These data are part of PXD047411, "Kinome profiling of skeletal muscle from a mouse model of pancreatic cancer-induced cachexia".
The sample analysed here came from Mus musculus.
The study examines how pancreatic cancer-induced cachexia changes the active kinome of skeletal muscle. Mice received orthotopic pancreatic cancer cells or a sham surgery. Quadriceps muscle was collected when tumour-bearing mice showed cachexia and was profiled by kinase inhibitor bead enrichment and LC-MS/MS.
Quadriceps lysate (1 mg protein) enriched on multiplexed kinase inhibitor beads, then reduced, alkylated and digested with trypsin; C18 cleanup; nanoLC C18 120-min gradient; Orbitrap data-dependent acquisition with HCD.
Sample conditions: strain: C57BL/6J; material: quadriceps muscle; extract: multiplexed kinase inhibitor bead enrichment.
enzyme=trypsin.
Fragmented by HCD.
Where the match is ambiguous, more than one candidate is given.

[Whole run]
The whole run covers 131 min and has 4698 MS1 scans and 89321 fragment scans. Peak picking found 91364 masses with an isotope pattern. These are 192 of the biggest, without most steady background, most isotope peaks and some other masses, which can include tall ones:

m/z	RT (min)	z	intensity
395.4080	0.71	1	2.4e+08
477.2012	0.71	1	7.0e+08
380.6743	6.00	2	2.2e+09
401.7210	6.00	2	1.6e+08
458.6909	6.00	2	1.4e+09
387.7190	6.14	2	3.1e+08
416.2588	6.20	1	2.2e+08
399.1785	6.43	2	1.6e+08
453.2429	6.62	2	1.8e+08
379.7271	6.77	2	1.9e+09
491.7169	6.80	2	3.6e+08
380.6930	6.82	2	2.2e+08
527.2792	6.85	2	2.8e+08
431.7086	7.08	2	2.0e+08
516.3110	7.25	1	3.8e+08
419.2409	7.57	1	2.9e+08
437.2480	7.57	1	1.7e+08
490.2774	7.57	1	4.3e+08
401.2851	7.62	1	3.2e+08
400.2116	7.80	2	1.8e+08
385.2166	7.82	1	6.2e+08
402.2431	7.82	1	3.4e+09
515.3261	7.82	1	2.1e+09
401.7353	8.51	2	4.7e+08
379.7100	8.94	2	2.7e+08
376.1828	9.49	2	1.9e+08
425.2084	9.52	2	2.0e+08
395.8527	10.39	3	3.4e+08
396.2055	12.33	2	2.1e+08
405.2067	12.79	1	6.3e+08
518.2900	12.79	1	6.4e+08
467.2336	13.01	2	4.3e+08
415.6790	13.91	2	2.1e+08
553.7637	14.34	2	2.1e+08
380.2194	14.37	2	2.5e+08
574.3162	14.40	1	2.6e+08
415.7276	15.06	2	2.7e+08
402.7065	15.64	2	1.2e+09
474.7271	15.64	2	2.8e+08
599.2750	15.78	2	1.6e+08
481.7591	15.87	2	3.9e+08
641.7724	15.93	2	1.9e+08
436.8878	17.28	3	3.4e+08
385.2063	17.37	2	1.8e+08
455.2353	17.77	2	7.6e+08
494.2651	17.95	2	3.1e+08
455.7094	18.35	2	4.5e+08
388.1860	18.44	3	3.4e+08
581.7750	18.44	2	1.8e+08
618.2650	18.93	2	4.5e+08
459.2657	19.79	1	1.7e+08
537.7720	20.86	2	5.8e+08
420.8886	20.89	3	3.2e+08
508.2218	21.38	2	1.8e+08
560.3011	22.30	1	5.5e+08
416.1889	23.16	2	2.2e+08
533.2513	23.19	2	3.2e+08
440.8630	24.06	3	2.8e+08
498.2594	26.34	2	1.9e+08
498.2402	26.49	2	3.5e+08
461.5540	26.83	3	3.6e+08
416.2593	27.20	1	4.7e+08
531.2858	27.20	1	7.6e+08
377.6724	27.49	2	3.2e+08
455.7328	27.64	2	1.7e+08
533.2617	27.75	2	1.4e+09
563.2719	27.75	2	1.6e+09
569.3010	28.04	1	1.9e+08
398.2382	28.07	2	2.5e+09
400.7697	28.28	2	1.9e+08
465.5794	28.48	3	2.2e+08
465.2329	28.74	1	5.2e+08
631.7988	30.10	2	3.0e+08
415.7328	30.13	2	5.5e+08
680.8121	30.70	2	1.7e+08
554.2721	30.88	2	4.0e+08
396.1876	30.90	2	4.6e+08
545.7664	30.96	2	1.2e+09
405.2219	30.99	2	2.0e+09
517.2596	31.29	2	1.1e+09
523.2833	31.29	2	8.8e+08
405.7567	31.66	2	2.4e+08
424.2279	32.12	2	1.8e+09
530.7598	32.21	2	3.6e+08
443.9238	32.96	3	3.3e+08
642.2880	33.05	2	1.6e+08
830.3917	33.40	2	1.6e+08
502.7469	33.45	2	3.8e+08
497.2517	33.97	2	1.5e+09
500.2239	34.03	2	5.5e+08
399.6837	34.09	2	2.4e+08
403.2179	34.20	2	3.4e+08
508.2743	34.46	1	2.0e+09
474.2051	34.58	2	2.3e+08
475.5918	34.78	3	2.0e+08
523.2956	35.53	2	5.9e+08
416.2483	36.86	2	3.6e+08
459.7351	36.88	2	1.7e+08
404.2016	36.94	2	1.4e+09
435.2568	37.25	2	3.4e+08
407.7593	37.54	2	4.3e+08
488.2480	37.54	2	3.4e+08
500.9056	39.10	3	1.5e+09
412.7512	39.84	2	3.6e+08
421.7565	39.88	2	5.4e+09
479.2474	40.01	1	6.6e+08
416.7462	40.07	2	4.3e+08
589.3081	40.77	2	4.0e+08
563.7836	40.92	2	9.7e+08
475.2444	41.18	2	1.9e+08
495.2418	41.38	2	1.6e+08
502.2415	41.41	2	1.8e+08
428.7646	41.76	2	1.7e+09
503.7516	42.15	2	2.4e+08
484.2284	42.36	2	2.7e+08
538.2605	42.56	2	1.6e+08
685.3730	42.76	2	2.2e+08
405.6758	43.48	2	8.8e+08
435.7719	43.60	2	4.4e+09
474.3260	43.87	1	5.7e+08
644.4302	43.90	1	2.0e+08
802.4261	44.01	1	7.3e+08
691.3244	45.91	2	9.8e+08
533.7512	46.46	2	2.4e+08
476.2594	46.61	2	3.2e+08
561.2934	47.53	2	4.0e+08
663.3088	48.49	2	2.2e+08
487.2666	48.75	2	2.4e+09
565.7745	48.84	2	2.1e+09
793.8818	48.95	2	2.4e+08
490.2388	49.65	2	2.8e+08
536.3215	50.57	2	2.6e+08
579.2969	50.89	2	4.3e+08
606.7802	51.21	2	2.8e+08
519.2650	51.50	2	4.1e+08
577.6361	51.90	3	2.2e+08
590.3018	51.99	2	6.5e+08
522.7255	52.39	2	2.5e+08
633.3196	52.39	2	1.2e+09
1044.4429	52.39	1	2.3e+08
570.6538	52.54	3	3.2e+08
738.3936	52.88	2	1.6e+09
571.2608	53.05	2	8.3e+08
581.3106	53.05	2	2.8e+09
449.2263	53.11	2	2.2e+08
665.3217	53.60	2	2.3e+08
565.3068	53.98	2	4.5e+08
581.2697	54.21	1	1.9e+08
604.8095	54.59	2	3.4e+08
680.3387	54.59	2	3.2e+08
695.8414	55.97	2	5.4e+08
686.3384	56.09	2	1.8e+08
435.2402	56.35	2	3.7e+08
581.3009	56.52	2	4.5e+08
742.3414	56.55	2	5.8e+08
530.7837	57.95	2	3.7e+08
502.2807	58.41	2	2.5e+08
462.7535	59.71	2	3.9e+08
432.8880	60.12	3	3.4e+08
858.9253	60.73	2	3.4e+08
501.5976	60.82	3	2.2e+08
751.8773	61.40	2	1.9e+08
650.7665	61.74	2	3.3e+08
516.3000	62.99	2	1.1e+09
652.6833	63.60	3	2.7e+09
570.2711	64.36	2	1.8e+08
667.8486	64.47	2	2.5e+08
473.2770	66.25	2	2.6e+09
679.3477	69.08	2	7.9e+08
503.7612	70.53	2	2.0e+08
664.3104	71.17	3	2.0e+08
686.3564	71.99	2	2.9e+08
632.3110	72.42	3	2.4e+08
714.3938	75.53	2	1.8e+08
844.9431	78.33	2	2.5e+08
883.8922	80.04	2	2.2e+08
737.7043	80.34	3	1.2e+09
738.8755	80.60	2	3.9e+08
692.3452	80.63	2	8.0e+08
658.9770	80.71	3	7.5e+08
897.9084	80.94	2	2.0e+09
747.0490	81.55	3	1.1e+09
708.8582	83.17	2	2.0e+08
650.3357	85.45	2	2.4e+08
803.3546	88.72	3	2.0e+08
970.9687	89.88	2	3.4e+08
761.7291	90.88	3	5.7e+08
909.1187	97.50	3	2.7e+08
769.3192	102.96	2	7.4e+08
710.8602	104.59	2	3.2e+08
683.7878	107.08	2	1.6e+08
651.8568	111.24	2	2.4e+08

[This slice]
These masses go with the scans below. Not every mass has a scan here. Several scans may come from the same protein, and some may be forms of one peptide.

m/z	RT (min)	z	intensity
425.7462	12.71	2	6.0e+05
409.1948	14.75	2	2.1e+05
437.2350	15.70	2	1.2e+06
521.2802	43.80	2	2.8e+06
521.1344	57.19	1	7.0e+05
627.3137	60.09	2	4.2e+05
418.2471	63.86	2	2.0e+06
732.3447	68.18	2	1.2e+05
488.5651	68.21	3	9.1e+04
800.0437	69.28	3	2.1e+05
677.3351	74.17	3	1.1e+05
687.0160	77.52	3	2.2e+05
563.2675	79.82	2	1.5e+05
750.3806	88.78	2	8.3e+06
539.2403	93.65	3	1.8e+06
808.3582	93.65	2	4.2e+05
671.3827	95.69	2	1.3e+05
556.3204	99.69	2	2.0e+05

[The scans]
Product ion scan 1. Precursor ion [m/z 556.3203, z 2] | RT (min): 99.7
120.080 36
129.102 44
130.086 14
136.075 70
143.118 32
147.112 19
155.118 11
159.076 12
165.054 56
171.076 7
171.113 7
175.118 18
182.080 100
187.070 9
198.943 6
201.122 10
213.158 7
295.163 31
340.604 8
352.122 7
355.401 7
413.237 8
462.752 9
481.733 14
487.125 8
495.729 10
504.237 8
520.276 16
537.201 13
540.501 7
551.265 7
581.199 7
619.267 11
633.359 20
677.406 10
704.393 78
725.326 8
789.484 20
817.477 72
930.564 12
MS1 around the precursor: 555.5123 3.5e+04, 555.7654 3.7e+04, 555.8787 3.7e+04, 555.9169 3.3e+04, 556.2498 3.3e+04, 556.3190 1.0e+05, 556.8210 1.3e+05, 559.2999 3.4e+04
Ions assigned: 182.080 [y1 +Y], 295.163 [y2 +L], 520.276 [b4], 633.359 [b5 +L], 704.393 [b6 +A], 817.477 [b7 +L], 930.564 [b8 +L], 789.484 [a7], 213.158 [VL internal], 413.237 [EVLA internal], 136.075 [immonium Y]
Proposed sequence: KYEVLALLY
Chance of being right: 99%
Source protein: Calsequestrin-1 (Casq1, O09165)

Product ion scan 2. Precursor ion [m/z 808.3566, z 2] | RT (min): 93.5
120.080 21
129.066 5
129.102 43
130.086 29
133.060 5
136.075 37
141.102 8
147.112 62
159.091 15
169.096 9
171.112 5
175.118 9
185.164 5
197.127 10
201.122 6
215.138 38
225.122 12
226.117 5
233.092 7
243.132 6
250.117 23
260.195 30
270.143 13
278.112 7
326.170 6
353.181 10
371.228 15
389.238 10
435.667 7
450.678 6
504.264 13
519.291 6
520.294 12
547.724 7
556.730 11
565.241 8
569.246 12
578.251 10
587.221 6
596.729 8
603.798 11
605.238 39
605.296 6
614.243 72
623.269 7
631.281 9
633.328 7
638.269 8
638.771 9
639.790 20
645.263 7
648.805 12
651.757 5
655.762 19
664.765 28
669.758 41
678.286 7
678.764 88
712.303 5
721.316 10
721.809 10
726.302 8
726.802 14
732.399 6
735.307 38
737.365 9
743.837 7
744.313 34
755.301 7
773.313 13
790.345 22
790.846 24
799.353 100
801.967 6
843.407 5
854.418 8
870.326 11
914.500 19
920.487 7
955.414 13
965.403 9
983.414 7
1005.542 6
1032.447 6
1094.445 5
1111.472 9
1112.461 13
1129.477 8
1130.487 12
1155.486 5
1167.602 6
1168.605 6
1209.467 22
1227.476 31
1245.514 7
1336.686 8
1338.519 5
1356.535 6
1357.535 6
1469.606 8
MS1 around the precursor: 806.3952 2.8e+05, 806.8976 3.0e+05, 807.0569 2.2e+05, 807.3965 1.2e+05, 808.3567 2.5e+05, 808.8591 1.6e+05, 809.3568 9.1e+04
Ions assigned: 147.112 [y1 +K], 260.195 [y2 +I], 389.238 [y3 +E], 504.264 [y4 +D], 1245.514 [y10], 623.269 [y10²⁺], 743.837 [y12²⁺ +LQ], 243.132 [b2 +EL], 870.326 [b7], 983.414 [b8 +I], 1112.461 [b9 +E], 1227.476 [b10 +D], 1356.535 [b11 +E], 1469.606 [b12 +I], 129.102 [y1-H2O], 130.086 [y1-NH3], 371.228 [y3-H2O], 843.407 [y7-NH3], 678.286 [y11-H2O²⁺], 225.122 [b2-H2O], 353.181 [b3-H2O], 965.403 [b8-H2O], 1094.445 [b9-H2O], 1209.467 [b10-H2O], 1338.519 [b11-H2O], 215.138 [a2], 955.414 [a8], 799.353 [parent-H2O²⁺], 120.080 [immonium F], 1357.535 [b11 isotope]
Proposed sequence: ELQAFENIEDEIK with a calcium ion in place of two protons (+37.947 Da) (unlocalised)
Chance of being right: 90%
Source protein: Calsequestrin-1 (Casq1, O09165)

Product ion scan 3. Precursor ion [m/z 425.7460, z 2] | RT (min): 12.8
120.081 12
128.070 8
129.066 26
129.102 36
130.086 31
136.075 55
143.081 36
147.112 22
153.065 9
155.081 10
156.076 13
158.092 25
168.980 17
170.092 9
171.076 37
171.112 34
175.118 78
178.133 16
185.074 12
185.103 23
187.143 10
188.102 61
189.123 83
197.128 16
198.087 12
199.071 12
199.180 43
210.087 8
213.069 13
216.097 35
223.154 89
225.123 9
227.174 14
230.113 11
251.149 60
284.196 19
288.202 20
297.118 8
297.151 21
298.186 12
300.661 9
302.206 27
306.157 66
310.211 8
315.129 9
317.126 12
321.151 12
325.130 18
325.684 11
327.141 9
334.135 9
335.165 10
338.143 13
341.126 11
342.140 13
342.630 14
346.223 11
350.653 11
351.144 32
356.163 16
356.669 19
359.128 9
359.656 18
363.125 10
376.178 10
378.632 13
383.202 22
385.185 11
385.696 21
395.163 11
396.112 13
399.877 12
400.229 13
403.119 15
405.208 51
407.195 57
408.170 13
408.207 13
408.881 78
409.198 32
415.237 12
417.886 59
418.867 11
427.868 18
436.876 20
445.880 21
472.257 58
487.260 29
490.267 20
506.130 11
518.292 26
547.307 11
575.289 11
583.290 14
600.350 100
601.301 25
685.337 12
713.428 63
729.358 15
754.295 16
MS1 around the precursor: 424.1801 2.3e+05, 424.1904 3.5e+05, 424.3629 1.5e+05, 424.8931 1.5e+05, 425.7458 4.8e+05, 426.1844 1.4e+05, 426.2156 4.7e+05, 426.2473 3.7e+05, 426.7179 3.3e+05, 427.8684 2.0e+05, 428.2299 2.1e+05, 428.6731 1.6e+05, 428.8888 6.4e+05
Ions assigned: 175.118 [y1 +R], 400.229 [y3 +PQ], 487.260 [y4 +S], 600.350 [y5 +L], 713.428 [y6 +L], 251.149 [b2 +HL], 158.092 [y1-NH3], 383.202 [y3-NH3], 346.223 [b3-H2O], 223.154 [a2]
Proposed sequence: HLLSPQR
Chance of being right: 98%
Source protein: Laminin subunit alpha-2 (Lama2, Q60675)

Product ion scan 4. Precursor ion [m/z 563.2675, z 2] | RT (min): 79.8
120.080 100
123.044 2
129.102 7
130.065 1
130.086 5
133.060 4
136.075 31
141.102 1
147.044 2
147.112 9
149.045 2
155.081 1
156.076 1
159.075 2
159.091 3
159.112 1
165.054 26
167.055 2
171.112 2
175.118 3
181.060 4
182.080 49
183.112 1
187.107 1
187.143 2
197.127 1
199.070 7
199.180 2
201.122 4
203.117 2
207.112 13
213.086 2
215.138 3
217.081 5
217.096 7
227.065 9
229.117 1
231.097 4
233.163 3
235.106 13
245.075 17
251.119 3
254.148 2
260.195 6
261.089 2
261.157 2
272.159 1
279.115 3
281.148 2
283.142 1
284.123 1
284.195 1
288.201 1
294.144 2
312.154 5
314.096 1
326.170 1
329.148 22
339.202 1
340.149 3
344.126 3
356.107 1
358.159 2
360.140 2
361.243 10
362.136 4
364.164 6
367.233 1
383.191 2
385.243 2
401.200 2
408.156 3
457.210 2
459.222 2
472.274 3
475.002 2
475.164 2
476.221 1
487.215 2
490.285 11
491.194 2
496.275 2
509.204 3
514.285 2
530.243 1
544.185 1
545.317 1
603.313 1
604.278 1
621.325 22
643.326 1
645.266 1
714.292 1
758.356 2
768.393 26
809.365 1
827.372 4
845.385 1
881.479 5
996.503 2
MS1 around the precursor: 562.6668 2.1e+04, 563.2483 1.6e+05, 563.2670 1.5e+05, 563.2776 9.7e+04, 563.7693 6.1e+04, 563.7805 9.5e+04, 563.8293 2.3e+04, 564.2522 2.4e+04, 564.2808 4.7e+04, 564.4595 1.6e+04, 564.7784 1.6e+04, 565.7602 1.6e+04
Ions assigned: 182.080 [y1 +Y], 281.148 [y2 +V], 171.112 [b2 +LG], 284.195 [b3 +L], 385.243 [b4 +T], 514.285 [b5 +E], 643.326 [b6 +E], 758.356 [b7 +D], 845.385 [b8 +S], 367.233 [b4-H2O], 496.275 [b5-H2O], 827.372 [b8-H2O], 136.075 [immonium Y]
Proposed sequence: LGLTEEDSVY
Chance of being right: 99%
Source protein: Calsequestrin-1 (Casq1, O09165)

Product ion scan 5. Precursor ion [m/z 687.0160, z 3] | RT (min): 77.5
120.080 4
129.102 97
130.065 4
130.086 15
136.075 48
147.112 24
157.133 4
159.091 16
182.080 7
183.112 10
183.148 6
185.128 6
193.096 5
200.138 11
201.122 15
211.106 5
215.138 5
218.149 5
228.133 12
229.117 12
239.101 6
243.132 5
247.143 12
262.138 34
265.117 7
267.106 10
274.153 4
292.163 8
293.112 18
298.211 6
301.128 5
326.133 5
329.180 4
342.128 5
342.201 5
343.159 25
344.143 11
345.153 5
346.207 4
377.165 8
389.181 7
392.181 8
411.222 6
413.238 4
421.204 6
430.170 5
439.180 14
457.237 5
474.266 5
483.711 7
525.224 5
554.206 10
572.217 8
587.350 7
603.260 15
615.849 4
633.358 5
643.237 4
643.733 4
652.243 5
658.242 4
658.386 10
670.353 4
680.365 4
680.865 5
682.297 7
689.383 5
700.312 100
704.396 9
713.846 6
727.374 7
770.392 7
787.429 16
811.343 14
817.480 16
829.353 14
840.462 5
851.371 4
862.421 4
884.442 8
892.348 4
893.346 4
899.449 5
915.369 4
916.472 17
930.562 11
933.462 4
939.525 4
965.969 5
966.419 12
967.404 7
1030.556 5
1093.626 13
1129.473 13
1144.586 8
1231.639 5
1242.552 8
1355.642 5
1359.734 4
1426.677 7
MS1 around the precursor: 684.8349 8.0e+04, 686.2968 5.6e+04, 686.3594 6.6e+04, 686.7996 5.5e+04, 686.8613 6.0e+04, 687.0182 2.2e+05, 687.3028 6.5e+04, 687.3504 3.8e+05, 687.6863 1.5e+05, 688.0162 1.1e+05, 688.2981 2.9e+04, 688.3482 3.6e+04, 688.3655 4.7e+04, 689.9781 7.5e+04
Relative to scan 1, this peptide measures about 947.40 Da heavier. Shared peaks include that scan's b5, b6, b7 and b8. Moved by the same mass: scan 1's y1 to 1129.473 (y9 here), y2 to 1242.552 (y10 here).
Ions assigned: 147.112 [y1 +K], 262.138 [y2 +D], 377.165 [y3 +D], 603.260 [y5 +PE], 700.312 [y6 +P], 829.353 [y7 +E], 966.419 [y8 +H], 483.711 [y8²⁺], 1129.473 [y9 +Y], 1242.552 [y10 +L], 1355.642 [y11 +L], 1426.677 [y12 +A], 713.846 [y12²⁺], 770.392 [y13²⁺ +L], 884.442 [y15²⁺ +EV], 965.969 [y16²⁺ +Y], 292.163 [b2 +KY], 421.204 [b3 +E], 211.106 [b3²⁺], 633.358 [b5 +VL], 704.396 [b6 +A], 817.480 [b7 +L], 930.562 [b8 +L], 1093.626 [b9 +Y], 615.849 [b10²⁺ +H], 1359.734 [b11 +E], 680.365 [b11²⁺], 899.449 [b15²⁺], 129.102 [y1-H2O], 130.086 [y1-NH3], 682.297 [y6-H2O], 811.343 [y7-H2O], 274.153 [b2-H2O], 157.133 [LA-CO internal], 185.128 [LA internal], 201.122 [EV-CO internal], 229.117 [EV internal], 265.117 [YE-CO internal], 267.106 [HE internal], 293.112 [YE internal], 298.211 [LAL internal], 301.128 [YH internal], 342.128 [PED internal], 342.201 [EVL internal], 392.181 [YEV internal], 413.238 [EVLA internal], 430.170 [YHE internal], 439.180 [PPED internal], 554.206 [PPEDD internal], 136.075 [immonium Y], 680.865 [b11²⁺ isotope]
Proposed sequence: KYEVLALLYHEPPEDDK
Chance of being right: 99%
Source protein: Calsequestrin-1 (Casq1, O09165)
Another precursor seems to contribute: LNDLEEALQQAK (2+), giving 218.149 [y2], 228.133 [b2], 343.159 [b3], 346.207 [y3], 474.266 [y4], 587.350 [y5], 658.386 [y6], 787.429 [y7], 916.472 [y8], 1144.586 [y10]

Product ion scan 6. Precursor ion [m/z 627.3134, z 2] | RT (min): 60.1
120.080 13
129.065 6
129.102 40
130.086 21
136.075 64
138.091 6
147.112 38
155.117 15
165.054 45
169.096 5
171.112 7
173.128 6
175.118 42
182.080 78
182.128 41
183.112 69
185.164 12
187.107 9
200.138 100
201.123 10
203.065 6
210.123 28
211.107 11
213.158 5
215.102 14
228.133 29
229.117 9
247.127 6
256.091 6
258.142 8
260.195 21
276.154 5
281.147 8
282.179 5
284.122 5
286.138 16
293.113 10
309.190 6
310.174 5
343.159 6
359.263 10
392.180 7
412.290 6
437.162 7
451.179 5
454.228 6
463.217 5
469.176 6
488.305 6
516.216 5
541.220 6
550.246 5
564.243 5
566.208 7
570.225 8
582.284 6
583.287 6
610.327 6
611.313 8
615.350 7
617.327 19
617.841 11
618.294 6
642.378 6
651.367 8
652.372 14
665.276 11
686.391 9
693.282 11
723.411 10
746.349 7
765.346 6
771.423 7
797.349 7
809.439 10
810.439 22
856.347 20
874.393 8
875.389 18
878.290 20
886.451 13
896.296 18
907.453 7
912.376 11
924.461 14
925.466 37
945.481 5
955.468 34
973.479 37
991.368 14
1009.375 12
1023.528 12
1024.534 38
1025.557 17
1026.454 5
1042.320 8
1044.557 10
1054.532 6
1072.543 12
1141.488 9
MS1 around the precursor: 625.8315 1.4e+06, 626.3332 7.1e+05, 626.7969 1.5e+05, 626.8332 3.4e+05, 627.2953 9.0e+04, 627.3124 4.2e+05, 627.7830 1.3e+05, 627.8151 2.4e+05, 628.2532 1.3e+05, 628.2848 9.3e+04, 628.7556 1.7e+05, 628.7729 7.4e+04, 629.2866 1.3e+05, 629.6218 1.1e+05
Against scan 4, the neutral mass is about 128.09 Da heavier. Recurring here: scan 4's y1 and y2. Moved by the same mass: scan 4's b3 to 412.290 (b4 here), b5 to 642.378 (b6 here), b6 to 771.423 (b7 here), b7 to 886.451 (b8 here), b8 to 973.479 (b9 here).
Ions assigned: 182.080 [y1 +Y], 281.147 [y2 +V], 412.290 [b4], 642.378 [b6 +TE], 771.423 [b7 +E], 886.451 [b8 +D], 973.479 [b9 +S], 1072.543 [b10 +V], 282.179 [b3-NH3], 955.468 [b9-H2O], 1054.532 [b10-H2O], 945.481 [a9], 1044.557 [a10], 136.075 [immonium Y]
Proposed sequence: KLGLTEEDSVY
Chance of being right: 99%
Source protein: Calsequestrin-1 (Casq1, O09165)

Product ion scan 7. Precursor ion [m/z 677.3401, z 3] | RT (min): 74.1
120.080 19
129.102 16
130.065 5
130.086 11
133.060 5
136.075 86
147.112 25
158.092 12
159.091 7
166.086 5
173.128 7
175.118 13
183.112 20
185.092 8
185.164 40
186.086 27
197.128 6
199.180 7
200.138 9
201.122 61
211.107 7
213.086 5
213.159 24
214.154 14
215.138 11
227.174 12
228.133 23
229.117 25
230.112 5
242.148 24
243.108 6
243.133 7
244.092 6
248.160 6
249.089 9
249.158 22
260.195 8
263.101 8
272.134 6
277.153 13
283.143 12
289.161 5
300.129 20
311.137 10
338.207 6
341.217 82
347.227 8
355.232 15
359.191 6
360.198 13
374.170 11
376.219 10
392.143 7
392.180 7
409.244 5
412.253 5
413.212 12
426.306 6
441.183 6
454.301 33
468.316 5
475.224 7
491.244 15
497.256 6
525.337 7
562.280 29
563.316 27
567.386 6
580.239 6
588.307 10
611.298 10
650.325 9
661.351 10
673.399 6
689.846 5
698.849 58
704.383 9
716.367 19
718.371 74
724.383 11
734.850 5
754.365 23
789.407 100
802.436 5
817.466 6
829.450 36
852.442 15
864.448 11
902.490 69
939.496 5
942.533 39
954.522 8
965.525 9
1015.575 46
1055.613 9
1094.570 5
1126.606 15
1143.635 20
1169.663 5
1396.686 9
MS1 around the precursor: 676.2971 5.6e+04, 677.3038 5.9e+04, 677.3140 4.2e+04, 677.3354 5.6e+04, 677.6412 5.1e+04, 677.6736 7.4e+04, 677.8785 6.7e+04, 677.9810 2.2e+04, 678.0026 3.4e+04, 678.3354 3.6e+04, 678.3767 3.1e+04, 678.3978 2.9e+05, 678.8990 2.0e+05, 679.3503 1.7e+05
Ions assigned: 147.112 [y1 +K], 260.195 [y2 +L], 347.227 [y3 +S], 704.383 [y6 +EEV], 817.466 [y7 +I], 954.522 [y8 +H], 650.325 [y11²⁺ +SEE], 1396.686 [y12 +P], 698.849 [y12²⁺], 229.117 [b2 +EV], 392.180 [b3 +Y], 129.102 [y1-H2O], 130.086 [y1-NH3], 215.138 [y4-NH3²⁺], 689.846 [y12-H2O²⁺], 754.365 [y13-H2O²⁺], 211.107 [b2-H2O], 374.170 [b3-H2O], 201.122 [a2], 376.219 [VYL internal], 136.075 [immonium Y]
Proposed sequence: EVYLEPSEEHIEEVSLK
Chance of being right: 90%
Source protein: Laminin subunit alpha-2 (Lama2, Q60675)
Another precursor seems to contribute: M(+15.99)EGDLNEMEIQLNHANR (3+), giving 175.118 [y1], 289.161 [y2], 360.198 [y3], 497.256 [y4], 611.298 [y5], 724.383 [y6], 852.442 [y7], 965.525 [y8], 1094.570 [y9]

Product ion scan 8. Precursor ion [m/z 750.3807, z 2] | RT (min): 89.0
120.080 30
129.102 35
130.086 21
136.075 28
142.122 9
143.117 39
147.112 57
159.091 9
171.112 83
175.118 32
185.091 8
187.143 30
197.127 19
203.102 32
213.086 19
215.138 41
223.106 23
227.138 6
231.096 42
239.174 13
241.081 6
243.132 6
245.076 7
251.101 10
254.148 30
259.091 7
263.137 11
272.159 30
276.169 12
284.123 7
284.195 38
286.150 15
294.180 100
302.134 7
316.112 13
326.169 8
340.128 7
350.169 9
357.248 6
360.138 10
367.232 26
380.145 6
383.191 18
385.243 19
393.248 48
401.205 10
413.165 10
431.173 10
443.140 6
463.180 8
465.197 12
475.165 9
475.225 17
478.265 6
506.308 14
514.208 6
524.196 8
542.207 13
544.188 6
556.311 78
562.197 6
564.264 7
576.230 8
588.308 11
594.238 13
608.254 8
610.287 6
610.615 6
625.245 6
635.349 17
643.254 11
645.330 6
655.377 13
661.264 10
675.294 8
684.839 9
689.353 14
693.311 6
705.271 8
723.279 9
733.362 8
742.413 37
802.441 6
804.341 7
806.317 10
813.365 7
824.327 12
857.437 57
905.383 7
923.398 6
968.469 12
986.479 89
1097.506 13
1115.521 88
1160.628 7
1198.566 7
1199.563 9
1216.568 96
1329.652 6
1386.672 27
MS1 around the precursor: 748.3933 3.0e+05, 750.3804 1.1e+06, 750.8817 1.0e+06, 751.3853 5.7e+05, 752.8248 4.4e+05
Compared with scan 4, this peptide measures about 374.23 Da heavier. Shared peaks include that scan's b2, b3 and b4. Shifted by that mass: that scan's y1 to 556.311 (y4 here), y2 to 655.377 (y5 here).
Ions assigned: 147.112 [y1 +K], 294.180 [y2 +F], 393.248 [y3 +V], 556.311 [y4 +Y], 655.377 [y5 +V], 742.413 [y6 +S], 857.437 [y7 +D], 986.479 [y8 +E], 1115.521 [y9 +E], 1216.568 [y10 +T], 1329.652 [y11 +L], 1386.672 [y12 +G], 171.112 [b2 +LG], 284.195 [b3 +L], 385.243 [b4 +T], 129.102 [y1-H2O], 130.086 [y1-NH3], 276.169 [y2-H2O], 968.469 [y8-H2O], 1097.506 [y9-H2O], 1198.566 [y10-H2O], 684.839 [y12-H2O²⁺], 367.232 [b4-H2O], 143.117 [a2], 357.248 [a4], 187.143 [LT-CO internal], 197.127 [LT-H2O internal], 203.102 [TE-CO internal], 213.086 [TE-H2O internal], 215.138 [LT internal], 231.096 [TE internal], 241.081 [EE-H2O internal], 245.076 [ED internal], 254.148 [GLT-H2O internal], 259.091 [EE internal], 263.137 [VY internal], 272.159 [GLT internal], 284.123 [DSV-H2O internal], 302.134 [DSV internal], 350.169 [SVY internal], 360.138 [TEE internal], 401.205 [GLTE internal], 431.173 [EDSV internal], 465.197 [DSVY internal], 475.165 [TEED internal], 120.080 [immonium F], 136.075 [immonium Y], 1199.563 [y10-H2O isotope]
Proposed sequence: LGLTEEDSVYVFK
Chance of being right: 99%
Source protein: Calsequestrin-1 (Casq1, O09165)

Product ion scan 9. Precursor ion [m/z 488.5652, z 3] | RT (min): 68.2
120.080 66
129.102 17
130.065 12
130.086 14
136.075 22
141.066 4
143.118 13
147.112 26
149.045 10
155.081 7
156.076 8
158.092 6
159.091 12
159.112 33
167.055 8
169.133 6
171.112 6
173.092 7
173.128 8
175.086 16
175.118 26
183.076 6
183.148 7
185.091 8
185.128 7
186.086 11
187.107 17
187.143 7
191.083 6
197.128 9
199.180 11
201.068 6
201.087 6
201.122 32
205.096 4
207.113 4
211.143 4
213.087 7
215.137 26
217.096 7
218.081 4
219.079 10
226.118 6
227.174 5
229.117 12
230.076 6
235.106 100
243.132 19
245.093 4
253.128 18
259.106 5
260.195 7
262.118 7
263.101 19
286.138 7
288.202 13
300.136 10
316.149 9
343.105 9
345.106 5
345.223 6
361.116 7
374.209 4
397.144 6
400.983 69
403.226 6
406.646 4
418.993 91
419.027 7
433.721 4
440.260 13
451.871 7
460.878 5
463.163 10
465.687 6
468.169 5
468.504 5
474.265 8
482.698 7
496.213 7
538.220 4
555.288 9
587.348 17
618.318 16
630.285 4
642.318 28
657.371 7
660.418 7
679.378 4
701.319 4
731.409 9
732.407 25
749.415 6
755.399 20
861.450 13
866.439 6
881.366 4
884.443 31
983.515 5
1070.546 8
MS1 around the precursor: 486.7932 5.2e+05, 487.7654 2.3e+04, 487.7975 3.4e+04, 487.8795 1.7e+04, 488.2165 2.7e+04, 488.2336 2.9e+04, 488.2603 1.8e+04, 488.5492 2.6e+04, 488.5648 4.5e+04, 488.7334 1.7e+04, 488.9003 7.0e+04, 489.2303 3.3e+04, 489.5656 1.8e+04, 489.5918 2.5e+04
Ions assigned: 147.112 [y1 +K], 440.260 [y4 +GHV], 555.288 [y5 +D], 642.318 [y6 +S], 755.399 [y7 +L], 884.443 [y8 +E], 983.515 [y9 +V], 1070.546 [y10 +S], 263.101 [b2 +DF], 129.102 [y1-H2O], 130.086 [y1-NH3], 866.439 [y8-H2O], 433.721 [y8-H2O²⁺], 245.093 [b2-H2O], 463.163 [b4-H2O], 235.106 [a2], 316.149 [SVE internal], 397.144 [SDGH internal], 120.080 [immonium F]
Proposed sequence: DFMSVELSDGHVK
Chance of being right: 99%
Source protein: Laminin subunit alpha-2 (Lama2, Q60675)

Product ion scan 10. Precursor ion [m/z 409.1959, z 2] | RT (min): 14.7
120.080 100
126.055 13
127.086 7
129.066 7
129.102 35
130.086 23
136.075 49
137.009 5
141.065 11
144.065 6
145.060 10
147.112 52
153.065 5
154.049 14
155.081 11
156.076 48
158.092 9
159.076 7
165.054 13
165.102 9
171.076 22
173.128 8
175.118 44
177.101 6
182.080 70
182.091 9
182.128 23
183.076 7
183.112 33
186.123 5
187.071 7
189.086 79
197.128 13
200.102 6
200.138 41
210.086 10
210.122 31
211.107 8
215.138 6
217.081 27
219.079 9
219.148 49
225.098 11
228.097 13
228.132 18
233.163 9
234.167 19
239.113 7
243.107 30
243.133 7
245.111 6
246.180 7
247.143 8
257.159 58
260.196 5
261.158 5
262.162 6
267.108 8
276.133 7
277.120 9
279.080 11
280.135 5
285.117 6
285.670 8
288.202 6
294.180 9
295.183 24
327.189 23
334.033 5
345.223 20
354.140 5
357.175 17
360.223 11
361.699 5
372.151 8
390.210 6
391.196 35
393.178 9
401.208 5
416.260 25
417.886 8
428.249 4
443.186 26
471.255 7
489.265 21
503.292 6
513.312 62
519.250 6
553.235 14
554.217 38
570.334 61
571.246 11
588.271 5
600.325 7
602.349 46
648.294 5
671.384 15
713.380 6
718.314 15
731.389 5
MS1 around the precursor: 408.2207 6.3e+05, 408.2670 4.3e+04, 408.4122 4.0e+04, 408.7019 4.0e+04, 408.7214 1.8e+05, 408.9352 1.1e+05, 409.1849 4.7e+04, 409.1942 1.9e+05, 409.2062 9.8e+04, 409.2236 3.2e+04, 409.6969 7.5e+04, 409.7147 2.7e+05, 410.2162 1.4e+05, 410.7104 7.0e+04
Ions assigned: 156.076 [y1 +H], 243.107 [y2 +S], 372.151 [y3 +E], 443.186 [y4 +A], 571.246 [y5 +Q], 718.314 [y6 +F], 247.143 [b2 +VF], 225.098 [y2-H2O], 354.140 [y3-H2O], 553.235 [y5-H2O], 554.217 [y5-NH3], 277.120 [y5-H2O²⁺], 219.148 [a2], 120.080 [immonium F]
Proposed sequence: VFQAESH
Chance of being right: 99%
Source protein: Laminin subunit alpha-2 (Lama2, Q60675)

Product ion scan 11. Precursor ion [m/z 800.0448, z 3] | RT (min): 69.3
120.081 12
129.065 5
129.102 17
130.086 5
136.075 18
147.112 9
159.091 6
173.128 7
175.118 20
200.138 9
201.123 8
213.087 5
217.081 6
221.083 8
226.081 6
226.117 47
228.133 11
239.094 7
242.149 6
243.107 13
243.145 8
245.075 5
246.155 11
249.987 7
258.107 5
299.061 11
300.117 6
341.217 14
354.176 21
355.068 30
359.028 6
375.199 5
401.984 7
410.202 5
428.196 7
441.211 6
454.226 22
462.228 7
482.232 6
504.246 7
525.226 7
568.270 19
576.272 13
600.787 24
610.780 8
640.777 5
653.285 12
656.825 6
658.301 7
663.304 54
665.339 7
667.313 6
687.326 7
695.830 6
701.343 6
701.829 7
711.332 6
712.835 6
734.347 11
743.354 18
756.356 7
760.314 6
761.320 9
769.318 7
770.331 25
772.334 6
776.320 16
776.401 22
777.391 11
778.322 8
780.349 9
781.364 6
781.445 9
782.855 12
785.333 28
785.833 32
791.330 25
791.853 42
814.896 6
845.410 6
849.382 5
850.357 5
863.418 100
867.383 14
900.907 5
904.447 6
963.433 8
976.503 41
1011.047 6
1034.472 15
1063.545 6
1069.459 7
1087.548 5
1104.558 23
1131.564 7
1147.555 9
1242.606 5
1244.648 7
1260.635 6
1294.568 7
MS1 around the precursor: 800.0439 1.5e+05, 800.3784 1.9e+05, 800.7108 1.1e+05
Ions assigned: 175.118 [y1 +R], 246.155 [y2 +A], 375.199 [y3 +E], 462.228 [y4 +S], 576.272 [y5 +N], 663.304 [y6 +S], 863.418 [y8 +SI], 976.503 [y9 +I], 1104.558 [y10 +Q], 665.339 [y12²⁺ +PQ], 814.896 [y15²⁺ +PDS], 428.196 [b4], 1069.459 [b10], 1294.568 [b12 +PQ], 845.410 [y8-H2O], 656.825 [y12-NH3²⁺], 849.382 [b8-H2O], 300.117 [PDS internal], 354.176 [PQQ internal], 441.211 [SPQQ internal], 454.226 [PQLD internal], 525.226 [PDSPQ internal], 568.270 [PQLDN internal], 653.285 [PDSPQQ internal]
Proposed sequence: MAPQLDNPDSPQQISISNSEAR
Chance of being right: 99%
Source protein: Laminin subunit alpha-2 (Lama2, Q60675)

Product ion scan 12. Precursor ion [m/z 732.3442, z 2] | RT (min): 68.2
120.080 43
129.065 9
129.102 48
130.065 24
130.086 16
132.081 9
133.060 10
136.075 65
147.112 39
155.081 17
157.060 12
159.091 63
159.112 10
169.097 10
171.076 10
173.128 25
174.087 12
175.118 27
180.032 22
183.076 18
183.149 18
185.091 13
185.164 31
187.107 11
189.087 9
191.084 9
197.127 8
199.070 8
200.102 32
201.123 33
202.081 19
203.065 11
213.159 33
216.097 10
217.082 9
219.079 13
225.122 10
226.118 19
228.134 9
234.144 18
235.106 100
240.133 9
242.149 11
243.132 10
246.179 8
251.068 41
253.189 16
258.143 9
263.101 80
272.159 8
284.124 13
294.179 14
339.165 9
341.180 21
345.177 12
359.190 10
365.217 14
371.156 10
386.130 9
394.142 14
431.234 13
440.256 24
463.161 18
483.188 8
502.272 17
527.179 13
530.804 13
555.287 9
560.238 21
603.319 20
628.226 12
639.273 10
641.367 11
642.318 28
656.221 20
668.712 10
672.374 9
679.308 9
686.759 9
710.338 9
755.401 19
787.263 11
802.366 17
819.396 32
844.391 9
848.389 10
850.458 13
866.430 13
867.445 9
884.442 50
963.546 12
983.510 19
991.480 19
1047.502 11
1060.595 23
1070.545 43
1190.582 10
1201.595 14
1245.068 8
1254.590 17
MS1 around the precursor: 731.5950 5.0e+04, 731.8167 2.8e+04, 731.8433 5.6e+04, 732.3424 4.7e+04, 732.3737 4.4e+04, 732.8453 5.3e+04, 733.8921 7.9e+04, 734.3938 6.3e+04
The same neutral mass as scan 9, at another charge and at about the same time. Recurring here: that scan's y1, y4, y5, y6, y7, y8, y9 and y10.
Ions assigned: 147.112 [y1 +K], 246.179 [y2 +V], 440.256 [y4 +GH], 555.287 [y5 +D], 642.318 [y6 +S], 755.401 [y7 +L], 884.442 [y8 +E], 983.510 [y9 +V], 1070.545 [y10 +S], 263.101 [b2 +DF], 394.142 [b3 +M], 129.102 [y1-H2O], 130.086 [y1-NH3], 866.430 [y8-H2O], 463.161 [b4-H2O], 235.106 [a2], 120.080 [immonium F]
Proposed sequence: DFMSVELSDGHVK
Chance of being right: 99%
Source protein: Laminin subunit alpha-2 (Lama2, Q60675)

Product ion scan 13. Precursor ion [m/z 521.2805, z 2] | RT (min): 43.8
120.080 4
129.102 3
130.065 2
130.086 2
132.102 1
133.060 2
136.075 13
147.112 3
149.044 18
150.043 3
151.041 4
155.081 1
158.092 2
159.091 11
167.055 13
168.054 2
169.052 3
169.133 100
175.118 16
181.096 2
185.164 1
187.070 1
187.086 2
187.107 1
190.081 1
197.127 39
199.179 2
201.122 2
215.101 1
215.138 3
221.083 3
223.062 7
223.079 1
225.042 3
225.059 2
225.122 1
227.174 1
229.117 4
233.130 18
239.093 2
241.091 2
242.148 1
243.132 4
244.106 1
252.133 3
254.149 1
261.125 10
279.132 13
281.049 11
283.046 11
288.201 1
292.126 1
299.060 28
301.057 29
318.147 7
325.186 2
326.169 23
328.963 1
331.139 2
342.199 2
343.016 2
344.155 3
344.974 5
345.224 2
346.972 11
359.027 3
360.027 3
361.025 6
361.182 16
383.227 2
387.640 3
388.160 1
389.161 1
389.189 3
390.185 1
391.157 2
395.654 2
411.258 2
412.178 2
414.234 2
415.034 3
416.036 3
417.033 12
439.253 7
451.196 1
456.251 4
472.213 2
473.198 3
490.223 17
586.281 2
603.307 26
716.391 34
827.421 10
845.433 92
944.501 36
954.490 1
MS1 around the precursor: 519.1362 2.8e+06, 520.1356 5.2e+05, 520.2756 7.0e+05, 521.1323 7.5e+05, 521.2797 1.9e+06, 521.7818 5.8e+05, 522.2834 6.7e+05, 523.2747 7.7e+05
Ions assigned: 175.118 [y1 +R], 361.182 [y3 +GE], 490.223 [y4 +E], 603.307 [y5 +I], 716.391 [y6 +L], 845.433 [y7 +E], 944.501 [y8 +V], 197.127 [b2 +PV], 326.169 [b3 +E], 439.253 [b4 +L], 158.092 [y1-NH3], 344.155 [y3-NH3], 472.213 [y4-H2O], 473.198 [y4-NH3], 586.281 [y5-NH3], 827.421 [y7-H2O], 169.133 [a2], 411.258 [a4], 187.070 [EG internal], 199.179 [LI-CO internal], 201.122 [VE-CO internal], 215.138 [EL-CO internal], 225.122 [EL-H2O internal], 227.174 [LI internal], 229.117 [VE internal], 243.132 [EL internal], 342.199 [VEL internal]
Proposed sequence: PVELIEGER
Chance of being right: 99%
Source protein: Calsequestrin-1 (Casq1, O09165)

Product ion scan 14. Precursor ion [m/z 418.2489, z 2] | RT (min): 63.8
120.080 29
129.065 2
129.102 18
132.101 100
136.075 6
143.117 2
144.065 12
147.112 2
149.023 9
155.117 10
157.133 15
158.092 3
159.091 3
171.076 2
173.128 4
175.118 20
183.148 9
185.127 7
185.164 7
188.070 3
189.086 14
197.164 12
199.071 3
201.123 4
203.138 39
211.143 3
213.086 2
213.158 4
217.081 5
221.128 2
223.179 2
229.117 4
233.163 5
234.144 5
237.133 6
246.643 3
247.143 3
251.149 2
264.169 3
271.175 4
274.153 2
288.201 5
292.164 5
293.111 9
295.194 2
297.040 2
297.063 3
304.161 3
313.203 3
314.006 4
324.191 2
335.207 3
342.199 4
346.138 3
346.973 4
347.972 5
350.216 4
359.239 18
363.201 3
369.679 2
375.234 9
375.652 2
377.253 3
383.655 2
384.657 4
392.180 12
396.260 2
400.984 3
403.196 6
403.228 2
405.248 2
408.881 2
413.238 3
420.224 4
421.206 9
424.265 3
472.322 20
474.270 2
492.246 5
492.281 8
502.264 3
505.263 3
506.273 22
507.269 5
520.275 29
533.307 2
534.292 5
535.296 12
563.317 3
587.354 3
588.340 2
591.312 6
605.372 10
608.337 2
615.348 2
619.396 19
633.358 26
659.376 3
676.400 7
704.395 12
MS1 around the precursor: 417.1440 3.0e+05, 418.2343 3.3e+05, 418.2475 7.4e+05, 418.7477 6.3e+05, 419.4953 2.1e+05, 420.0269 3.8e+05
Compared with scan 1, this peptide measures about 276.14 Da lighter. The peaks in common include that scan's b4, b5 and b6.
Ions assigned: 132.101 [y1 +L], 203.138 [y2 +A], 292.164 [b2 +KY], 421.206 [b3 +E], 520.275 [b4 +V], 633.358 [b5 +L], 704.395 [b6 +A], 185.127 [y2-H2O], 274.153 [b2-H2O], 403.196 [b3-H2O], 502.264 [b4-H2O], 615.348 [b5-H2O], 264.169 [a2], 492.281 [a4], 676.400 [a6], 324.191 [EVL-H2O internal], 342.199 [EVL internal], 392.180 [YEV internal], 413.238 [EVLA internal], 505.263 [YEVL internal], 136.075 [immonium Y]
Proposed sequence: KYEVLAL
Chance of being right: 95%
Source protein: Calsequestrin-1 (Casq1, O09165)

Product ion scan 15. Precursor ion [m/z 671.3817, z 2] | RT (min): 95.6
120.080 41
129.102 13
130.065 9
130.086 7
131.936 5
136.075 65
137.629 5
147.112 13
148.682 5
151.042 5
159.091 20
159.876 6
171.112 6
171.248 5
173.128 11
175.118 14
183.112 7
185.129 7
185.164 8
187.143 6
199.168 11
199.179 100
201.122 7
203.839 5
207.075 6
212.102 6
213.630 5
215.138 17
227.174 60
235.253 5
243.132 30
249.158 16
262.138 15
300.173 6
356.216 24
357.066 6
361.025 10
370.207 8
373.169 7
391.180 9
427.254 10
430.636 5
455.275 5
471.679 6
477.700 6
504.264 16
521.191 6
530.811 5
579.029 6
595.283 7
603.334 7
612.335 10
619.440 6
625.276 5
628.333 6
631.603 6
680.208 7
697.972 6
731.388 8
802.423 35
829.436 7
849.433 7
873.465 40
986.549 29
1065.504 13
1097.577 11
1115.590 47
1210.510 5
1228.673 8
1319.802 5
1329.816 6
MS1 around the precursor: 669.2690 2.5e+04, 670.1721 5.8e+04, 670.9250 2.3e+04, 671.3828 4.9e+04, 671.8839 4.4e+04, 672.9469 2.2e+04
Ions assigned: 147.112 [y1 +K], 262.138 [y2 +D], 391.180 [y3 +E], 504.264 [y4 +L], 603.334 [y5 +V], 731.388 [y6 +Q], 802.423 [y7 +A], 873.465 [y8 +A], 986.549 [y9 +L], 1115.590 [y10 +E], 1228.673 [y11 +L], 227.174 [b2 +IL], 356.216 [b3 +E], 129.102 [y1-H2O], 130.086 [y1-NH3], 373.169 [y3-H2O], 1097.577 [y10-H2O], 199.179 [a2], 185.129 [LA internal], 215.138 [LE-CO internal], 243.132 [LE internal], 370.207 [AAQV internal], 427.254 [LELA internal]
Proposed sequence: ILELAAQVLEDK
Chance of being right: 99%
Source protein: Calsequestrin-1 (Casq1, O09165)

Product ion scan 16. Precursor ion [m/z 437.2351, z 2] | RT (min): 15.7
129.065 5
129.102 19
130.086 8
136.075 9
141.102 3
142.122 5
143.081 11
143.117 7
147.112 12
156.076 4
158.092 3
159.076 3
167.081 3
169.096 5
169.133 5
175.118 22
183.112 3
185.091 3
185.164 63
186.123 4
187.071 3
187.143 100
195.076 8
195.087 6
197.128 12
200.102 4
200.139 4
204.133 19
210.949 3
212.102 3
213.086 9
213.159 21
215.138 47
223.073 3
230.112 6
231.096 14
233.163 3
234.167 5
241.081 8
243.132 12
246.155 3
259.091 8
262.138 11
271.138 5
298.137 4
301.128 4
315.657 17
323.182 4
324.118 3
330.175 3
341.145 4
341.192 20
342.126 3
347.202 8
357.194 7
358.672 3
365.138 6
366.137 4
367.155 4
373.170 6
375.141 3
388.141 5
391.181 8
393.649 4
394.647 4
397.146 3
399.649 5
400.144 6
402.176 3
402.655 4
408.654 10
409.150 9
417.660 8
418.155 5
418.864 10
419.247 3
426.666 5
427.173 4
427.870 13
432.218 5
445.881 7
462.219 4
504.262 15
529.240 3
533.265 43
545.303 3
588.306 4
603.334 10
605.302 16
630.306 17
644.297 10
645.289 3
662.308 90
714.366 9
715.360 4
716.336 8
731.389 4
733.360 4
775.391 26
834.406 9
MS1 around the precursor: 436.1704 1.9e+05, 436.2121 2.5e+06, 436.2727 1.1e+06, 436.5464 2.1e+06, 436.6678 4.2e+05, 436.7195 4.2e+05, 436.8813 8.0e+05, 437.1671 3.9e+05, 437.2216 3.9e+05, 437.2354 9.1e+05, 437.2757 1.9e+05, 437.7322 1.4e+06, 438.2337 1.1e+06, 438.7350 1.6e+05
Relative to scan 15, the neutral mass is about 468.29 Da lighter. Shared peaks include that scan's y1, y2, y3, y4, y5 and y6.
Ions assigned: 147.112 [y1 +K], 262.138 [y2 +D], 391.181 [y3 +E], 504.262 [y4 +L], 603.334 [y5 +V], 731.389 [y6 +Q], 143.081 [b2 +AA], 271.138 [b3 +Q], 129.102 [y1-H2O], 130.086 [y1-NH3], 373.170 [y3-H2O], 714.366 [y6-NH3], 357.194 [y6-H2O²⁺]
Proposed sequence: AAQVLEDK
Chance of being right: 90%
Source protein: Calsequestrin-1 (Casq1, O09165)

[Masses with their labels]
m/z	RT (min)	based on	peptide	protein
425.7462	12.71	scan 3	HLLSPQR	Lama2
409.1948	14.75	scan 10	VFQAESH	Lama2
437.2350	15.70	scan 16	AAQVLEDK	Casq1
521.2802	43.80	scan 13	PVELIEGER	Casq1
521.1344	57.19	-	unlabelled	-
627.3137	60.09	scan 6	KLGLTEEDSVY	Casq1
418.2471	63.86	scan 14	KYEVLAL	Casq1
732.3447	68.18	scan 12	DFMSVELSDGHVK	Lama2
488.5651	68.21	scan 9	DFMSVELSDGHVK	Lama2
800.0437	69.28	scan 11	MAPQLDNPDSPQQISISNSEAR	Lama2
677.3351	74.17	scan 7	EVYLEPSEEHIEEVSLK	Lama2
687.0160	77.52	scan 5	KYEVLALLYHEPPEDDK	Casq1
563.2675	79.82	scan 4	LGLTEEDSVY	Casq1
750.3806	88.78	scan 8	LGLTEEDSVYVFK	Casq1
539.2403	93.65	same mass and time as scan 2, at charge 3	ELQAFENIEDEIK + a calcium ion in place of two protons (+37.947 Da) (site open)	Casq1
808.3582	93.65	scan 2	ELQAFENIEDEIK with a calcium ion in place of two protons (+37.947 Da) (unlocalised)	Casq1
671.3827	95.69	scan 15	ILELAAQVLEDK	Casq1
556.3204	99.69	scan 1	KYEVLALLY	Casq1

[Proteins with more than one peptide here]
- Scans 1, 2, 4, 5, 6, 8, 13, 14, 15 and 16: 10 peptides of Calsequestrin-1 (Casq1, O09165). These scans cover residues 63-79, 91-102, 120-133 and 160-181 of its 405 residues.
- Scans 3, 7, 9, 10, 11 and 12: 5 peptides of Laminin subunit alpha-2 (Lama2, Q60675). These scans cover residues 550-571, 636-652, 1617-1623, 1886-1892 and 2383-2395 of its 3118 residues.